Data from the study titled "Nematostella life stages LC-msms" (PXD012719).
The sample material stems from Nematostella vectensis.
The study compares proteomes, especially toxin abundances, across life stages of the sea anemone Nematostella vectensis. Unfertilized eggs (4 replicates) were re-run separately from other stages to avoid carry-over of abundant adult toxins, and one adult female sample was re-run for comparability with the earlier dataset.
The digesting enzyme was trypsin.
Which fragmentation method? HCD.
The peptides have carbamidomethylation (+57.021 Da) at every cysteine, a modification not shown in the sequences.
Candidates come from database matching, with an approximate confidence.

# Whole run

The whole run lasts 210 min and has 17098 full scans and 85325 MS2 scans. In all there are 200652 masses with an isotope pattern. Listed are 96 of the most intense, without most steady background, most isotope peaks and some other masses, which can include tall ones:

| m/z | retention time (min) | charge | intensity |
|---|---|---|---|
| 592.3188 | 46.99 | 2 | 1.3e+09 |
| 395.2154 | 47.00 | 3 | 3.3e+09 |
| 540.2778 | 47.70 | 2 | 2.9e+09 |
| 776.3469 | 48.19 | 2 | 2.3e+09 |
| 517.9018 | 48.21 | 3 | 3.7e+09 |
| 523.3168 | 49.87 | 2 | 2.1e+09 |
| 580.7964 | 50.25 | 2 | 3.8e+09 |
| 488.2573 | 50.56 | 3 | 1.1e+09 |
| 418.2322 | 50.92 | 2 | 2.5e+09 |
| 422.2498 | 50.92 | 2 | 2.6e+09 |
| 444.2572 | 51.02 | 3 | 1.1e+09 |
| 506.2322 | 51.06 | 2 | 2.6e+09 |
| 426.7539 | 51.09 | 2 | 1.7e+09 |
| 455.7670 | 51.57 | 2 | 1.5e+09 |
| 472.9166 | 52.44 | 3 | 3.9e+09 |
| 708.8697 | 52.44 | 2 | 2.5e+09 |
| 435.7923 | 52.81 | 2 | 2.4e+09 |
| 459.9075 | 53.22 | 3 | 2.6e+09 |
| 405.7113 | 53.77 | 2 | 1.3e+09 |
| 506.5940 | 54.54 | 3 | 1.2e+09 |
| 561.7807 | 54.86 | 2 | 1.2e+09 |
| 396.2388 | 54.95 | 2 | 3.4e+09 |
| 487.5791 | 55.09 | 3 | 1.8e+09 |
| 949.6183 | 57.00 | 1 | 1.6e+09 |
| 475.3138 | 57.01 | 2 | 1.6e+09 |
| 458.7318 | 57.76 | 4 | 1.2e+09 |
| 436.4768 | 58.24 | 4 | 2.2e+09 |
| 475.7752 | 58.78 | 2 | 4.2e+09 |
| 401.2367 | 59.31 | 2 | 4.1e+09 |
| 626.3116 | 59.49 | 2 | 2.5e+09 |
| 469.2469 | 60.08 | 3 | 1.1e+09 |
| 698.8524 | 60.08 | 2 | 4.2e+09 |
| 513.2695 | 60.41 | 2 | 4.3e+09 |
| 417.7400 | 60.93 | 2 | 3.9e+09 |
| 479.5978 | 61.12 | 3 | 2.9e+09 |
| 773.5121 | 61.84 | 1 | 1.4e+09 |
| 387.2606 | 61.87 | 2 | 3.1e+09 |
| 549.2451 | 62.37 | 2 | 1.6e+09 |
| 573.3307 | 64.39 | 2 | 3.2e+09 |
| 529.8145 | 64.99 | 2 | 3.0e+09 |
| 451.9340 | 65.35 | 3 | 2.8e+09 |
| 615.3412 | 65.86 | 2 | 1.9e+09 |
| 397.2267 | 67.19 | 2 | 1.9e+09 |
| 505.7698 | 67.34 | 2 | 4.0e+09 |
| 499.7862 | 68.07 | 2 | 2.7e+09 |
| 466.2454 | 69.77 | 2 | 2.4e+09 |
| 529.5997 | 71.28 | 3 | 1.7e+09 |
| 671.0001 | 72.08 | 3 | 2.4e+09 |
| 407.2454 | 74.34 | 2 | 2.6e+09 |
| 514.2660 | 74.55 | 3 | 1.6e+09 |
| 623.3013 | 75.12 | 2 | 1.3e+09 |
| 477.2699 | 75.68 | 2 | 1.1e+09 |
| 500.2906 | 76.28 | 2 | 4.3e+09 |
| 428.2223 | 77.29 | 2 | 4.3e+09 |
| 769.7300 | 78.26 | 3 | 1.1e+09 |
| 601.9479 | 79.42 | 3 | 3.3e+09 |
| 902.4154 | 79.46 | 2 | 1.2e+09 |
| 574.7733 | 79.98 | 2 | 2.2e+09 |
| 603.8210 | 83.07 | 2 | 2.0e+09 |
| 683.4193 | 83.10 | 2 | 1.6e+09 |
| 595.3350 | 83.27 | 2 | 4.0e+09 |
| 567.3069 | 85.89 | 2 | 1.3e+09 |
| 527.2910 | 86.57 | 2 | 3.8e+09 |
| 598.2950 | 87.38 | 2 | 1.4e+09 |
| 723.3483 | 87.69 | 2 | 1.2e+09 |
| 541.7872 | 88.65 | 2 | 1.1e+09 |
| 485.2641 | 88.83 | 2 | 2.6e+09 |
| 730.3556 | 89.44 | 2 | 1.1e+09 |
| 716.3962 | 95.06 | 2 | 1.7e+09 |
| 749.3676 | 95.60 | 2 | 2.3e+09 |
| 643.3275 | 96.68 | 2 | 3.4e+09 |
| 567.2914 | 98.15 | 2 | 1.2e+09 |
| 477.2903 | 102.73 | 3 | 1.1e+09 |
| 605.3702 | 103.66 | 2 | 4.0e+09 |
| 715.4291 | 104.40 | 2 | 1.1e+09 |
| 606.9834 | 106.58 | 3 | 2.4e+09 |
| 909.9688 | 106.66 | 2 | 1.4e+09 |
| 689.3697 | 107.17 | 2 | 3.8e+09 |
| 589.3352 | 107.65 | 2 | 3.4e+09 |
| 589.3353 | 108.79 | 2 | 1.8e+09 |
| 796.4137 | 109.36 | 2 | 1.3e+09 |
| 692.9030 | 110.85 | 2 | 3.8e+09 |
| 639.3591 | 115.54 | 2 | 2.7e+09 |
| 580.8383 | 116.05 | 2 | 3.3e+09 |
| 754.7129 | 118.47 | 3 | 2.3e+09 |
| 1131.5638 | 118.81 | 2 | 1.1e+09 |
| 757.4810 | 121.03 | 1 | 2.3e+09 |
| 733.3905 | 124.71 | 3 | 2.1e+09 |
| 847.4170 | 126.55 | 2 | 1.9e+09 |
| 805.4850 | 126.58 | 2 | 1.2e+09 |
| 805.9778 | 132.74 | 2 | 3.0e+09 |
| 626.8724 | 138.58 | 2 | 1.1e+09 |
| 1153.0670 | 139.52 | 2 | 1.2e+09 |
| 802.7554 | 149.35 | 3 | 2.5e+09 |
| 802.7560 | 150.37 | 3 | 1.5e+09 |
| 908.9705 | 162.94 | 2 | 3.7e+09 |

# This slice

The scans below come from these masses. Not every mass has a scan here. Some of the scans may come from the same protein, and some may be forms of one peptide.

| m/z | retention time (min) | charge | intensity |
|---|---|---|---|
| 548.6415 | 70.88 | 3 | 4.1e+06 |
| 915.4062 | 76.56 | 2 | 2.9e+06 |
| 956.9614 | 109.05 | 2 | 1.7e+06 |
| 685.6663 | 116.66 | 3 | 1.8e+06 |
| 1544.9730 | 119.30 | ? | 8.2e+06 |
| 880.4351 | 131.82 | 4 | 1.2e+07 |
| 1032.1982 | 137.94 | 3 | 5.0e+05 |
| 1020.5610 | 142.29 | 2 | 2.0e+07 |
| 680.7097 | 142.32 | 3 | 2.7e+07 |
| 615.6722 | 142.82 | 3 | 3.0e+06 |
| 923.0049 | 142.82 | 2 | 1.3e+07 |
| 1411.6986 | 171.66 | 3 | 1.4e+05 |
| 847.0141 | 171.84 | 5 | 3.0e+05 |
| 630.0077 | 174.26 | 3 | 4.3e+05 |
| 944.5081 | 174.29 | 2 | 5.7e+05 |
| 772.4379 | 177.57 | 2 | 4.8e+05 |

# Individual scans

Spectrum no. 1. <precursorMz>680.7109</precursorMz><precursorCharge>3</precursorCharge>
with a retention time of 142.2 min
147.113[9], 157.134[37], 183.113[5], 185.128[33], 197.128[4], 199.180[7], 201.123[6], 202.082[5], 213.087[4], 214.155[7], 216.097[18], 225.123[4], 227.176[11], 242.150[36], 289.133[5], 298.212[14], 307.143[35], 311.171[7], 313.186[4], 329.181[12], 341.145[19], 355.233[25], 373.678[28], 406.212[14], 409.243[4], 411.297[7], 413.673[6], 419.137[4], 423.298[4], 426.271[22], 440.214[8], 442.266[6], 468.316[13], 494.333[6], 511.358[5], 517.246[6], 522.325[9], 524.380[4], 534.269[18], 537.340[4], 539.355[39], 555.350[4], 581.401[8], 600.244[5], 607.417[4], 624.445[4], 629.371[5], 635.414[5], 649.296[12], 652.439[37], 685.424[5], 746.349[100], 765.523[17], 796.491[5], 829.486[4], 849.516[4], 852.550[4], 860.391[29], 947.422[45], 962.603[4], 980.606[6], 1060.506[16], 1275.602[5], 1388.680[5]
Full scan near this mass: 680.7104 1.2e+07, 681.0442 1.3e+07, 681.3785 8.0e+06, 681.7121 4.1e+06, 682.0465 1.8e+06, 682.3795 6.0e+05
Best match: AIIQLILSQLSNPDQVCK
Estimated confidence: confident, 99%
Fragment annotation: 147.113 (y1), 157.134 (a2), 183.113 (internal LS-H2O), 185.128 (b2), 199.180 (internal II-CO), 201.123 (internal LS), 202.082 (internal SN), 213.087 (internal PD), 214.155 (internal IQ-CO), 216.097 (internal SQ), 227.176 (internal II), 242.150 (internal IQ), 289.133 (y2-H2O), 298.212 (b3), 307.143 (y2), 311.171 (internal LSQ-H2O), 329.181 (internal LSQ), 341.145 (internal PDQ), 355.233 (internal IIQ), 373.678 (y6++), 406.212 (y3), 409.243 (b4-NH3), 426.271 (b4), 440.214 (internal PDQV), 442.266 (internal ILSQ), 468.316 (internal IIQL), 511.358 (a5), 517.246 (y4-NH3), 522.325 (b5-NH3), 534.269 (y4), 539.355 (b5), 600.244 (internal PDQVC), 624.445 (a6), 635.414 (b6-NH3), 649.296 (y5), 652.439 (b6), 746.349 (y6), 765.523 (b7), 852.550 (b8), 860.391 (y7), 947.422 (y8), 962.603 (b9-H2O), 980.606 (b9), 1060.506 (y9), 1275.602 (y11), 1388.680 (y12)

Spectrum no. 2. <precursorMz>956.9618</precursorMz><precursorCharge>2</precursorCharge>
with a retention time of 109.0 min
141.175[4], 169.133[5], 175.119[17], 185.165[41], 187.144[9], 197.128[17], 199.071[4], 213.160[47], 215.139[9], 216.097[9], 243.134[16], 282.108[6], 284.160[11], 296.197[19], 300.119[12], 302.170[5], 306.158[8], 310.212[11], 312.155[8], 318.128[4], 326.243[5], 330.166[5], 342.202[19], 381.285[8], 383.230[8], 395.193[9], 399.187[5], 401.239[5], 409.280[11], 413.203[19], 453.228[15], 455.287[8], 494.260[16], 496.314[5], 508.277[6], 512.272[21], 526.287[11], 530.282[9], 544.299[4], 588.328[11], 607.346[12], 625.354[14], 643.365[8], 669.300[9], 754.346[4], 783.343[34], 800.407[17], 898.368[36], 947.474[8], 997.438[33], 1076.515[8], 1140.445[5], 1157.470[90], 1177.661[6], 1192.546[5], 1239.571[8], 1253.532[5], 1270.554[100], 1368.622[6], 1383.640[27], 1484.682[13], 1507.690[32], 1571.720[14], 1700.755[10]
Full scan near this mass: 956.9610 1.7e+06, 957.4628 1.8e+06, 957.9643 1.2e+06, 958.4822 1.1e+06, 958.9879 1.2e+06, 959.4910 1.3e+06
Best match: VLESTILCVDNSEFMR
Estimated confidence: confident, 99%
Fragment annotation: 175.119 (y1), 185.165 (a2), 187.144 (internal TI-CO), 197.128 (internal TI-H2O), 213.160 (b2), 215.139 (internal TI), 243.134 (internal LE), 284.160 (internal STI-H2O), 300.119 (internal EST-H2O), 302.170 (internal STI), 306.158 (y2), 312.155 (internal LES-H2O), 318.128 (internal EST), 330.166 (internal LES), 342.202 (b3), 453.228 (y3), 512.272 (b5-H2O), 530.282 (b5), 625.354 (b6-H2O), 643.365 (b6), 669.300 (y5), 783.343 (y6), 898.368 (y7), 997.438 (y8), 1140.445 (y9-NH3), 1157.470 (y9), 1253.532 (y10-NH3), 1270.554 (y10), 1383.640 (y11), 1484.682 (y12), 1571.720 (y13), 1700.755 (y14)

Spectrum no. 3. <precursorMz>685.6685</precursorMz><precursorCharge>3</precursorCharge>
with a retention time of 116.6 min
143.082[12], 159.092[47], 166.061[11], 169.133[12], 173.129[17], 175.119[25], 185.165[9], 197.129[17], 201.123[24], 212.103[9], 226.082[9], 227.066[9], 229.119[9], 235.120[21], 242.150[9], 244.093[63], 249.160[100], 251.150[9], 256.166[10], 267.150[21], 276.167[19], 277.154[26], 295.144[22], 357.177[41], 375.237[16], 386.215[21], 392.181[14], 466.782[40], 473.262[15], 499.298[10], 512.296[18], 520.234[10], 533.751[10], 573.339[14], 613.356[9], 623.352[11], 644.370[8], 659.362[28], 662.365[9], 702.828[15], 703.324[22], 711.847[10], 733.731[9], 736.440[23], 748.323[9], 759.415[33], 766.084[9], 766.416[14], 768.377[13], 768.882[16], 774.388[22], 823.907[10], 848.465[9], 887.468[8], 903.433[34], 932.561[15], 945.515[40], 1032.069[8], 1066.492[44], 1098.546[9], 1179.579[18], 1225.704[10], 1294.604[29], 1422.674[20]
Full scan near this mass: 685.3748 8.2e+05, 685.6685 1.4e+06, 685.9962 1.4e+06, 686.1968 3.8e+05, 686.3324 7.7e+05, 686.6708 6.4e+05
Best match: YLDQIQDLYEDFHVTR
Estimated confidence: confident, 99%
Fragment annotation: 173.129 (internal VT-CO), 175.119 (y1), 201.123 (internal VT), 229.119 (internal LD), 242.150 (internal QI), 244.093 (internal DQ), 249.160 (a2), 276.167 (y2), 277.154 (b2), 357.177 (internal LDQ), 375.237 (y3), 392.181 (b3), 512.296 (y4), 520.234 (b4), 533.751 (y8++), 659.362 (y5), 702.828 (y11-H2O++), 703.324 (y11-NH3++), 768.377 (y12++), 768.882 (y12++ isotope), 774.388 (y6), 903.433 (y7), 1066.492 (y8), 1179.579 (y9), 1294.604 (y10), 1422.674 (y11)

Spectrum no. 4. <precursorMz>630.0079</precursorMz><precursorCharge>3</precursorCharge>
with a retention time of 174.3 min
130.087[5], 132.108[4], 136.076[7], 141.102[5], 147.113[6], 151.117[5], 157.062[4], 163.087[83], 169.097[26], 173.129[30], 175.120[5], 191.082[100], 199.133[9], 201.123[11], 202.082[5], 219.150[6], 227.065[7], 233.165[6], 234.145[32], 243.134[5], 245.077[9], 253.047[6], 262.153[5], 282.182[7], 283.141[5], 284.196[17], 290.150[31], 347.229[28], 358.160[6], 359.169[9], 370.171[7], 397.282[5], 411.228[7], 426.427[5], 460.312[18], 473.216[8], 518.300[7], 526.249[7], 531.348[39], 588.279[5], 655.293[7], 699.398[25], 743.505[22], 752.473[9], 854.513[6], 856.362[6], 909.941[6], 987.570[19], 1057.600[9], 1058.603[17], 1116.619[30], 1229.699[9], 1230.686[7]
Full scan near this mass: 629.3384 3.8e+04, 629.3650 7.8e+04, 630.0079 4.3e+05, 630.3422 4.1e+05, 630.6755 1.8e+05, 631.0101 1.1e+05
Best match: [Carbamyl]-FVSNPAIEDEIVALLSK
Estimated confidence: fairly confident, 90%
Fragment annotation: 130.087 (y1-NH3), 141.102 (internal PA-CO), 147.113 (y1), 163.087 (a1), 169.097 (internal PA), 173.129 (internal LS-CO), 191.082 (b1), 201.123 (internal LS), 202.082 (internal SN), 227.065 (internal ED-H2O), 234.145 (y2), 243.134 (internal IE), 245.077 (internal ED), 262.153 (a2), 282.182 (internal PAI), 283.141 (internal NPA), 284.196 (internal IVA), 290.150 (b2), 347.229 (y3), 358.160 (internal IED), 359.169 (b3-H2O), 370.171 (internal SNPA), 397.282 (internal IVAL), 460.312 (y4), 473.216 (b4-H2O), 526.249 (internal PAIED), 531.348 (y5), 588.279 (b5), 655.293 (internal PAIEDE), 699.398 (y13++), 743.505 (y7), 987.570 (y9), 1116.619 (y10), 1229.699 (y11)

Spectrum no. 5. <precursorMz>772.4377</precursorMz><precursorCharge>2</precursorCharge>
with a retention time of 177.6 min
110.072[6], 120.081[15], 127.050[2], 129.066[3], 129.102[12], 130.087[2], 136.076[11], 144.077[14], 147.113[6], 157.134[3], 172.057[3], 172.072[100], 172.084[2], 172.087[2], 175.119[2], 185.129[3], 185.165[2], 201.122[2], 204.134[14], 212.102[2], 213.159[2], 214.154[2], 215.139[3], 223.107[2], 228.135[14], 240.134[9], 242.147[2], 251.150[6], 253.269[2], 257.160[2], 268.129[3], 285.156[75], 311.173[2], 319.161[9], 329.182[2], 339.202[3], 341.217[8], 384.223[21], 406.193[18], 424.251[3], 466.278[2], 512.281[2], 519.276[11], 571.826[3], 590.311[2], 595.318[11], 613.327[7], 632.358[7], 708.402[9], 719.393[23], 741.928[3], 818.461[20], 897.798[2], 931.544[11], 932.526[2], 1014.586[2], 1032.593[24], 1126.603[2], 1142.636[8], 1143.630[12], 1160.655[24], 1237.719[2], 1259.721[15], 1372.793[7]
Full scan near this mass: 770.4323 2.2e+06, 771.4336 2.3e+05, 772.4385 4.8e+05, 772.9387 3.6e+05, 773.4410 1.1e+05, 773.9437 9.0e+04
Best match: [Carbamyl]-QIVQTLVSLLSDGK
Estimated confidence: fairly confident, 90%
Fragment annotation: 129.102 (y1-H2O), 130.087 (y1-NH3), 144.077 (a1), 147.113 (y1), 172.072 (b1), 185.165 (internal IV-CO), 201.122 (internal SL), 204.134 (y2), 213.159 (internal IV), 215.139 (internal TL), 228.135 (internal VQ), 257.160 (a2), 268.129 (b2-NH3), 285.156 (b2), 311.173 (internal VQT-H2O), 319.161 (y3), 329.182 (internal VQT), 341.217 (internal IVQ), 384.223 (b3), 406.193 (y4), 466.278 (y9++), 512.281 (b4), 519.276 (y5), 571.826 (y11-H2O++), 595.318 (b5-H2O), 613.327 (b5), 632.358 (y6), 708.402 (b6-H2O), 719.393 (y7), 818.461 (y8), 931.544 (y9), 1014.586 (y10-H2O), 1032.593 (y10), 1142.636 (y11-H2O), 1143.630 (y11-NH3), 1160.655 (y11), 1259.721 (y12), 1372.793 (y13)

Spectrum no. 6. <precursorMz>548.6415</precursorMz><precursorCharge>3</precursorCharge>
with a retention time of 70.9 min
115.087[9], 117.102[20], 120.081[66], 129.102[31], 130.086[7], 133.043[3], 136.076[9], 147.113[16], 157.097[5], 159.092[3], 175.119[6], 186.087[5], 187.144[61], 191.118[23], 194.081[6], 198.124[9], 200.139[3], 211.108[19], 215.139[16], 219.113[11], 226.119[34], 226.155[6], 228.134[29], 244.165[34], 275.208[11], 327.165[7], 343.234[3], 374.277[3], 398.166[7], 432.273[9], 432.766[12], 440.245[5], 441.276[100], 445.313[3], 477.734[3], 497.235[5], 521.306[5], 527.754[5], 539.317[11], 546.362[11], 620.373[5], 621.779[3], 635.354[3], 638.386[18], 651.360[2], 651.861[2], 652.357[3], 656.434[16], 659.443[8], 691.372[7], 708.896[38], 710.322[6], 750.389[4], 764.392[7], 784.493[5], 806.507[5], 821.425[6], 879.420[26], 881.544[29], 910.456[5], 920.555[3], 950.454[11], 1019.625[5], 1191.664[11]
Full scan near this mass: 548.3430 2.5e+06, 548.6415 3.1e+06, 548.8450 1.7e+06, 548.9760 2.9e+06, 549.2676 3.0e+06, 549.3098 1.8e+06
Best match: VQPQGDVNFLTAVKK
Estimated confidence: confident, 99%
Fragment annotation: 120.081 (imm F), 129.102 (y1-H2O), 130.086 (y1-NH3), 147.113 (y1), 200.139 (a2), 211.108 (b2-NH3), 228.134 (b2), 275.208 (y2), 374.277 (y3), 398.166 (internal PQGD), 445.313 (y4), 497.235 (internal PQGDV), 546.362 (y5), 651.360 (y12-H2O++), 651.861 (y12-NH3++), 652.357 (y12-NH3++ isotope), 659.443 (y6), 708.896 (y13++), 806.507 (y7), 920.555 (y8), 1019.625 (y9), 1191.664 (y11)
Further peaks fit a co-eluting peptide: FADENFNLK [z=2] - 219.113 (b2), 521.306 (y4), 635.354 (y5), 764.392 (y6), 879.420 (y7), 950.454 (y8)

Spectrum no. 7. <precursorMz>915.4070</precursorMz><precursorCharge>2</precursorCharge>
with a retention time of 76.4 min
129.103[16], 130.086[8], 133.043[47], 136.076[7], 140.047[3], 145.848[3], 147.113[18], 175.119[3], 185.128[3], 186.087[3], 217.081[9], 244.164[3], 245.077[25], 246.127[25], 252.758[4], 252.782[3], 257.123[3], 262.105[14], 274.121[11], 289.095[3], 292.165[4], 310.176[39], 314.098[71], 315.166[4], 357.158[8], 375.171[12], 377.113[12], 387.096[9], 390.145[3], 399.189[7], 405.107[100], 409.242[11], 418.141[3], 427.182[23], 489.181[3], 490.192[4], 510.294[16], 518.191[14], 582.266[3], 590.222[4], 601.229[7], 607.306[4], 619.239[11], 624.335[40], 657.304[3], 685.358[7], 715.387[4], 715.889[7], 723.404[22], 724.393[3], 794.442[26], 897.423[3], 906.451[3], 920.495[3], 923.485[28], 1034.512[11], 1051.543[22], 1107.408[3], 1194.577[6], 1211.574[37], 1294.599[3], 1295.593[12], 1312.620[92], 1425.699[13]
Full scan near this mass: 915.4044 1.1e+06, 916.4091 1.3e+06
Best match: DECITCQEAVNTVYK
Estimated confidence: confident, 99%
Fragment annotation: 129.103 (y1-H2O), 130.086 (y1-NH3), 133.043 (imm C(cam)), 136.076 (imm Y), 147.113 (y1), 217.081 (a2), 245.077 (b2), 246.127 (internal CI-CO), 274.121 (internal CI), 289.095 (internal CQ), 292.165 (y2-H2O), 310.176 (y2), 315.166 (internal VNT), 357.158 (internal CIT-H2O), 375.171 (internal CIT), 377.113 (a3), 387.096 (b3-H2O), 390.145 (internal TCQ), 405.107 (b3), 409.242 (y3), 418.141 (internal CQE), 510.294 (y4), 518.191 (b4), 601.229 (b5-H2O), 607.306 (y5-NH3), 619.239 (b5), 624.335 (y5), 723.404 (y6), 794.442 (y7), 906.451 (y8-NH3), 923.485 (y8), 1034.512 (y9-NH3), 1051.543 (y9), 1107.408 (b9), 1211.574 (y10), 1294.599 (y11-H2O), 1295.593 (y11-NH3), 1312.620 (y11), 1425.699 (y12)

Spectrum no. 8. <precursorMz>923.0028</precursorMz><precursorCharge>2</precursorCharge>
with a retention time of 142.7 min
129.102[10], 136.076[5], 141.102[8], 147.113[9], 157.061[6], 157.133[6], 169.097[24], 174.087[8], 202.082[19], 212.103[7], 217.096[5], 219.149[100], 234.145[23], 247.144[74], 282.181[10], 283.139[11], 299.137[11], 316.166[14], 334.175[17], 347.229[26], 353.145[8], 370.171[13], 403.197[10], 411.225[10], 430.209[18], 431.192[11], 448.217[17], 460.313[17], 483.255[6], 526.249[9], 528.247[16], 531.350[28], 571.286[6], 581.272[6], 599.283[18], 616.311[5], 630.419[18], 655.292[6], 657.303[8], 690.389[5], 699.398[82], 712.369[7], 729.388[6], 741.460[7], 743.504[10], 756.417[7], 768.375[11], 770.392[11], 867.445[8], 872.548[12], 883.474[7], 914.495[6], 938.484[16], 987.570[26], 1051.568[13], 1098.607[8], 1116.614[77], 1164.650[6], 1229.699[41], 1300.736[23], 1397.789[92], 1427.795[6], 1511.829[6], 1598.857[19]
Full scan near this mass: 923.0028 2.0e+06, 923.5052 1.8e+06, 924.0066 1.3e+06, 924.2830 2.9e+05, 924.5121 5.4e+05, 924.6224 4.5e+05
Against scan 4, the neutral mass is about 43.01 Da lighter. The peaks in common include that scan's y3, y4, y5, y7, y9, y10, y11 and y13++. Shifted by that mass: scan 4's b2 to 247.144.
Best match: FVSNPAIEDEIVALLSK
Estimated confidence: confident, 99%
Fragment annotation: 129.102 (y1-H2O), 141.102 (internal PA-CO), 147.113 (y1), 169.097 (internal PA), 174.087 (internal SN-CO), 202.082 (internal SN), 212.103 (internal NP), 219.149 (a2), 234.145 (y2), 247.144 (b2), 282.181 (internal PAI), 283.139 (internal NPA), 299.137 (internal SNP), 316.166 (b3-H2O), 334.175 (b3), 347.229 (y3), 370.171 (internal SNPA), 411.225 (internal PAIE), 430.209 (b4-H2O), 431.192 (b4-NH3), 448.217 (b4), 460.313 (y4), 526.249 (internal PAIED), 528.247 (b5-NH3), 531.350 (y5), 599.283 (b6-NH3), 616.311 (b6), 630.419 (y6), 655.292 (internal PAIEDE), 690.389 (y13-H2O++), 699.398 (y13++), 712.369 (b7-NH3), 729.388 (b7), 743.504 (y7), 756.417 (y14++), 872.548 (y8), 914.495 (precursor-NH3++), 987.570 (y9), 1098.607 (y10-H2O), 1116.614 (y10), 1229.699 (y11), 1300.736 (y12), 1397.789 (y13), 1511.829 (y14), 1598.857 (y15)

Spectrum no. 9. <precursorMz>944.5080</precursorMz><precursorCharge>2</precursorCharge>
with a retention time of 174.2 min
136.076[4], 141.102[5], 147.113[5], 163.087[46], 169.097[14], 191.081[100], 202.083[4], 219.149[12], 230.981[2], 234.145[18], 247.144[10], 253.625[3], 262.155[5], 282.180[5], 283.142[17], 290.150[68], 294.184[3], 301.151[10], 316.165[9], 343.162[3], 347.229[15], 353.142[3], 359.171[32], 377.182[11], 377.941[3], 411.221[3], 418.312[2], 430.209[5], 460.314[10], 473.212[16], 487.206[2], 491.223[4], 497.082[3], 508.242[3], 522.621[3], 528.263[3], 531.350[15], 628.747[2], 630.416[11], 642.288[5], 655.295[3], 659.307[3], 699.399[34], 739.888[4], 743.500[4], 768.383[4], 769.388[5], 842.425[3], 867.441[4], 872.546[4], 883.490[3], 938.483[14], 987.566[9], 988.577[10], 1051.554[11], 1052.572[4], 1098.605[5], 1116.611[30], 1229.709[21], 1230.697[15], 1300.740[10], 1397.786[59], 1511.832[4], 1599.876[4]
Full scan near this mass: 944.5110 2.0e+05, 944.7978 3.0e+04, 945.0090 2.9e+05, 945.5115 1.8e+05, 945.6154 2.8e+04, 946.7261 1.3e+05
Same neutral mass as scan 4, at another charge and at about the same time. Shared peaks include scan 4's y3, y4, y5, y7, y9, y10, y11 and y13++.
Best match: [Carbamyl]-FVSNPAIEDEIVALLSK
Estimated confidence: fairly confident, 90%
Fragment annotation: 141.102 (internal PA-CO), 147.113 (y1), 163.087 (a1), 169.097 (internal PA), 191.081 (b1), 202.083 (internal SN), 234.145 (y2), 262.155 (a2), 282.180 (internal PAI), 283.142 (internal NPA), 290.150 (b2), 301.151 (internal VSN), 347.229 (y3), 359.171 (b3-H2O), 377.182 (b3), 411.221 (internal PAIE), 460.314 (y4), 473.212 (b4-H2O), 487.206 (internal IEDE), 491.223 (b4), 531.350 (y5), 630.416 (y6), 642.288 (b6-NH3), 655.295 (internal PAIEDE), 659.307 (b6), 699.399 (y13++), 743.500 (y7), 872.546 (y8), 987.566 (y9), 988.577 (y9 isotope), 1098.605 (y10-H2O), 1116.611 (y10), 1229.709 (y11), 1300.740 (y12), 1397.786 (y13), 1511.832 (y14)

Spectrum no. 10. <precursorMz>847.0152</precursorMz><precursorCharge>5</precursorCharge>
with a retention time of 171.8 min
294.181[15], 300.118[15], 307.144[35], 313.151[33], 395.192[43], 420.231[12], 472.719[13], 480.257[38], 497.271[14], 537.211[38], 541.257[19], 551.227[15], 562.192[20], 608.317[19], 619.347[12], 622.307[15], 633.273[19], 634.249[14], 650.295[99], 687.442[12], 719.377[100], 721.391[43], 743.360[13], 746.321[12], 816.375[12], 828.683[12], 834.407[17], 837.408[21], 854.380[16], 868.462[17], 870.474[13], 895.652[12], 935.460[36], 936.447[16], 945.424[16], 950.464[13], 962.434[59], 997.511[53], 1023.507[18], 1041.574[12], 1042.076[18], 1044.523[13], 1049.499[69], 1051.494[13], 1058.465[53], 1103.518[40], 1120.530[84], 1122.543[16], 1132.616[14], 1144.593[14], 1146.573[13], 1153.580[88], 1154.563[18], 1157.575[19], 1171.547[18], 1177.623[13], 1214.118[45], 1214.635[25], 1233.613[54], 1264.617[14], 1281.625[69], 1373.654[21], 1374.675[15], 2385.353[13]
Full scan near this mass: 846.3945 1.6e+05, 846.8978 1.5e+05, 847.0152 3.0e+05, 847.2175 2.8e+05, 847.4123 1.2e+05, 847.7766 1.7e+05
Best match: VCNYLPSQIASECNAIVSEYGSTVLQIIANTDPTTLCK selected as M+1
Estimated confidence: fairly confident, 90%
Fragment annotation: 307.144 (y2), 313.151 (internal PSQ), 420.231 (y3), 497.271 (internal PSQIA), 537.211 (b4), 551.227 (internal CNYL), 608.317 (y11-H2O++), 622.307 (a5), 633.273 (b5-NH3), 650.295 (b5), 719.377 (y6), 816.375 (b7-H2O), 834.407 (y7), 935.460 (y8), 945.424 (b8-NH3), 962.434 (b8), 1049.499 (y9), 1103.518 (y10-NH3), 1120.530 (y10), 1146.573 (b10), 1233.613 (b11)

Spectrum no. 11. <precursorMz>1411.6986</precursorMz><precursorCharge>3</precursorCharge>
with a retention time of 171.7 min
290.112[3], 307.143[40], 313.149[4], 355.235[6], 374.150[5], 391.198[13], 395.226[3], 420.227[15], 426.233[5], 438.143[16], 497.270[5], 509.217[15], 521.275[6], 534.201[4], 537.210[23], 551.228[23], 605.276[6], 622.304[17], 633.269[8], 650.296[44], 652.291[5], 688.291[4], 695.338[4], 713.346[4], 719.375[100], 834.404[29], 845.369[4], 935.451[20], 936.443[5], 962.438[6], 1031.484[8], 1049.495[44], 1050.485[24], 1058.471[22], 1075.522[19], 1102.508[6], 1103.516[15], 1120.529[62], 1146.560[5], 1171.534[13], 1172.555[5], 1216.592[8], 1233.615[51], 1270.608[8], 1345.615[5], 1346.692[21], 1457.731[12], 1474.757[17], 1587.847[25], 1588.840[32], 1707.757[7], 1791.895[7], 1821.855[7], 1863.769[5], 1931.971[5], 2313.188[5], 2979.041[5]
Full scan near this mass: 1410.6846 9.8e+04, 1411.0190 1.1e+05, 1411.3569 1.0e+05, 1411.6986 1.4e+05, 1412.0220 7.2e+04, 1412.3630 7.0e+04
Best match: VCNYLPSQIASECNAIVSEYGSTVLQIIANTDPTTLCK selected as M+3
Estimated confidence: fairly confident, 90%
Fragment annotation: 307.143 (y2), 313.149 (internal PSQ), 355.235 (internal LQI), 374.150 (b3), 391.198 (internal NYL), 420.227 (y3), 426.233 (internal LPSQ), 438.143 (internal CNY), 497.270 (internal PSQIA), 509.217 (a4), 521.275 (y4), 537.210 (b4), 551.228 (internal CNYL), 622.304 (a5), 633.269 (b5-NH3), 650.296 (b5), 719.375 (y6), 834.404 (y7), 935.451 (y8), 962.438 (b8), 1031.484 (y9-H2O), 1049.495 (y9), 1075.522 (b9), 1120.529 (y10), 1146.560 (b10), 1216.592 (y11-NH3), 1345.615 (b12-NH3), 1346.692 (y12), 1457.731 (y13-NH3), 1474.757 (y13), 1587.847 (y14), 1588.840 (y14 isotope), 1707.757 (b15)

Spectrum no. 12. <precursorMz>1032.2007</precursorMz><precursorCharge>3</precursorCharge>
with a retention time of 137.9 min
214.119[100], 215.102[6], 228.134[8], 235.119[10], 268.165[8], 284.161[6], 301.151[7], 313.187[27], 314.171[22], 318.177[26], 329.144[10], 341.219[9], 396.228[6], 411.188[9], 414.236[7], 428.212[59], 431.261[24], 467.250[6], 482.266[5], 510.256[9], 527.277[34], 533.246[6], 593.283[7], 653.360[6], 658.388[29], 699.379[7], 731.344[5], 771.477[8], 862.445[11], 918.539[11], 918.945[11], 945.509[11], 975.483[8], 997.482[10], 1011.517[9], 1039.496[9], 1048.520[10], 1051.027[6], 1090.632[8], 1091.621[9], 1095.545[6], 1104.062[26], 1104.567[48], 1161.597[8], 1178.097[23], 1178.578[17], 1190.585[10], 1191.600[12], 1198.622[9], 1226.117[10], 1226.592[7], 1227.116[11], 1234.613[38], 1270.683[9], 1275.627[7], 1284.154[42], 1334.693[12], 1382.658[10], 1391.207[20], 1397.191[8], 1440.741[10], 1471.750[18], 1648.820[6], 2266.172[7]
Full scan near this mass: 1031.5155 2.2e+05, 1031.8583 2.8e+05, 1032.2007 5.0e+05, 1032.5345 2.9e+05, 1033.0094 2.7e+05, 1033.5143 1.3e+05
Best match: VNVDVVNFGEEESNTEKLTAFINILNGK selected as M+1
Estimated confidence: fairly confident, 90%
Fragment annotation: 214.119 (b2), 215.102 (internal VD), 228.134 (internal IN), 301.151 (y3-NH3), 313.187 (b3), 314.171 (internal VDV), 318.177 (y3), 329.144 (internal NVD), 341.219 (internal INI), 411.188 (b4-NH3), 414.236 (y4-NH3), 428.212 (b4), 431.261 (y4), 510.256 (b5-NH3), 527.277 (b5), 658.388 (y6), 771.477 (y7), 918.539 (y8), 1090.632 (y10), 1095.545 (y20-NH3++), 1104.062 (y20++), 1104.567 (y20++ isotope), 1226.117 (y22-NH3++), 1234.613 (y22++), 1275.627 (b23++), 1284.154 (y23++), 1391.207 (y25++), 1440.741 (y26++)

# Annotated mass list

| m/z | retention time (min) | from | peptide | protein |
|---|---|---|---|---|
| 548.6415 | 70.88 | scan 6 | VQPQGDVNFLTAVKK | 26S proteasome non-ATPase regulatory subunit 4 (A7SYY2) |
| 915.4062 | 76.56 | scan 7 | DECITCQEAVNTVYK | Prosaposin (A7SXX5) |
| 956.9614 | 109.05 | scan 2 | VLESTILCVDNSEFMR | 26S proteasome non-ATPase regulatory subunit 4 (A7SYY2) |
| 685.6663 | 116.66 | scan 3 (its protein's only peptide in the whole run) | YLDQIQDLYEDFHVTR | v1g161623 (rests on one peptide) |
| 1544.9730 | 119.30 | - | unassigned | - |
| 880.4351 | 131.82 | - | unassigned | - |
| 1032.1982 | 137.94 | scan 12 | VNVDVVNFGEEESNTEKLTAFINILNGK selected as M+1 | 26S proteasome non-ATPase regulatory subunit 4 (A7SYY2) |
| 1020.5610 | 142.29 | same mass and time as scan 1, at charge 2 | AIIQLILSQLSNPDQVCK | Prosaposin (A7SXX5) |
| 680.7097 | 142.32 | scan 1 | AIIQLILSQLSNPDQVCK | Prosaposin (A7SXX5) |
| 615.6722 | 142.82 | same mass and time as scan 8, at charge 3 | FVSNPAIEDEIVALLSK | Prosaposin (A7SXX5) |
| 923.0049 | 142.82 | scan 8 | FVSNPAIEDEIVALLSK | Prosaposin (A7SXX5) |
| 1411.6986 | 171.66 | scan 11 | VCNYLPSQIASECNAIVSEYGSTVLQIIANTDPTTLCK selected as M+3 | Prosaposin (A7SXX5) |
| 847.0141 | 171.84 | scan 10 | VCNYLPSQIASECNAIVSEYGSTVLQIIANTDPTTLCK selected as M+1 | Prosaposin (A7SXX5) |
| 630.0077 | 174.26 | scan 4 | [Carbamyl]-FVSNPAIEDEIVALLSK | Prosaposin (A7SXX5) |
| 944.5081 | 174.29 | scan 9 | [Carbamyl]-FVSNPAIEDEIVALLSK | Prosaposin (A7SXX5) |
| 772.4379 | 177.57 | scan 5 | [Carbamyl]-QIVQTLVSLLSDGK | Prosaposin (A7SXX5) |

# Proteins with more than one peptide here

- Scans 1, 4, 5, 7, 8, 9, 10 and 11: 5 peptides of Prosaposin (NEMVEDRAFT_v1g248018, A7SXX5). These scans cover residues 76-93, 128-159, 181-194 and 368-405 of its 468 residues.
- Scans 2, 6 and 12: 3 peptides of 26S proteasome non-ATPase regulatory subunit 4 (NEMVEDRAFT_v1g236108, A7SYY2). These scans cover residues 2-17, 77-91 and 135-162 of its 400 residues.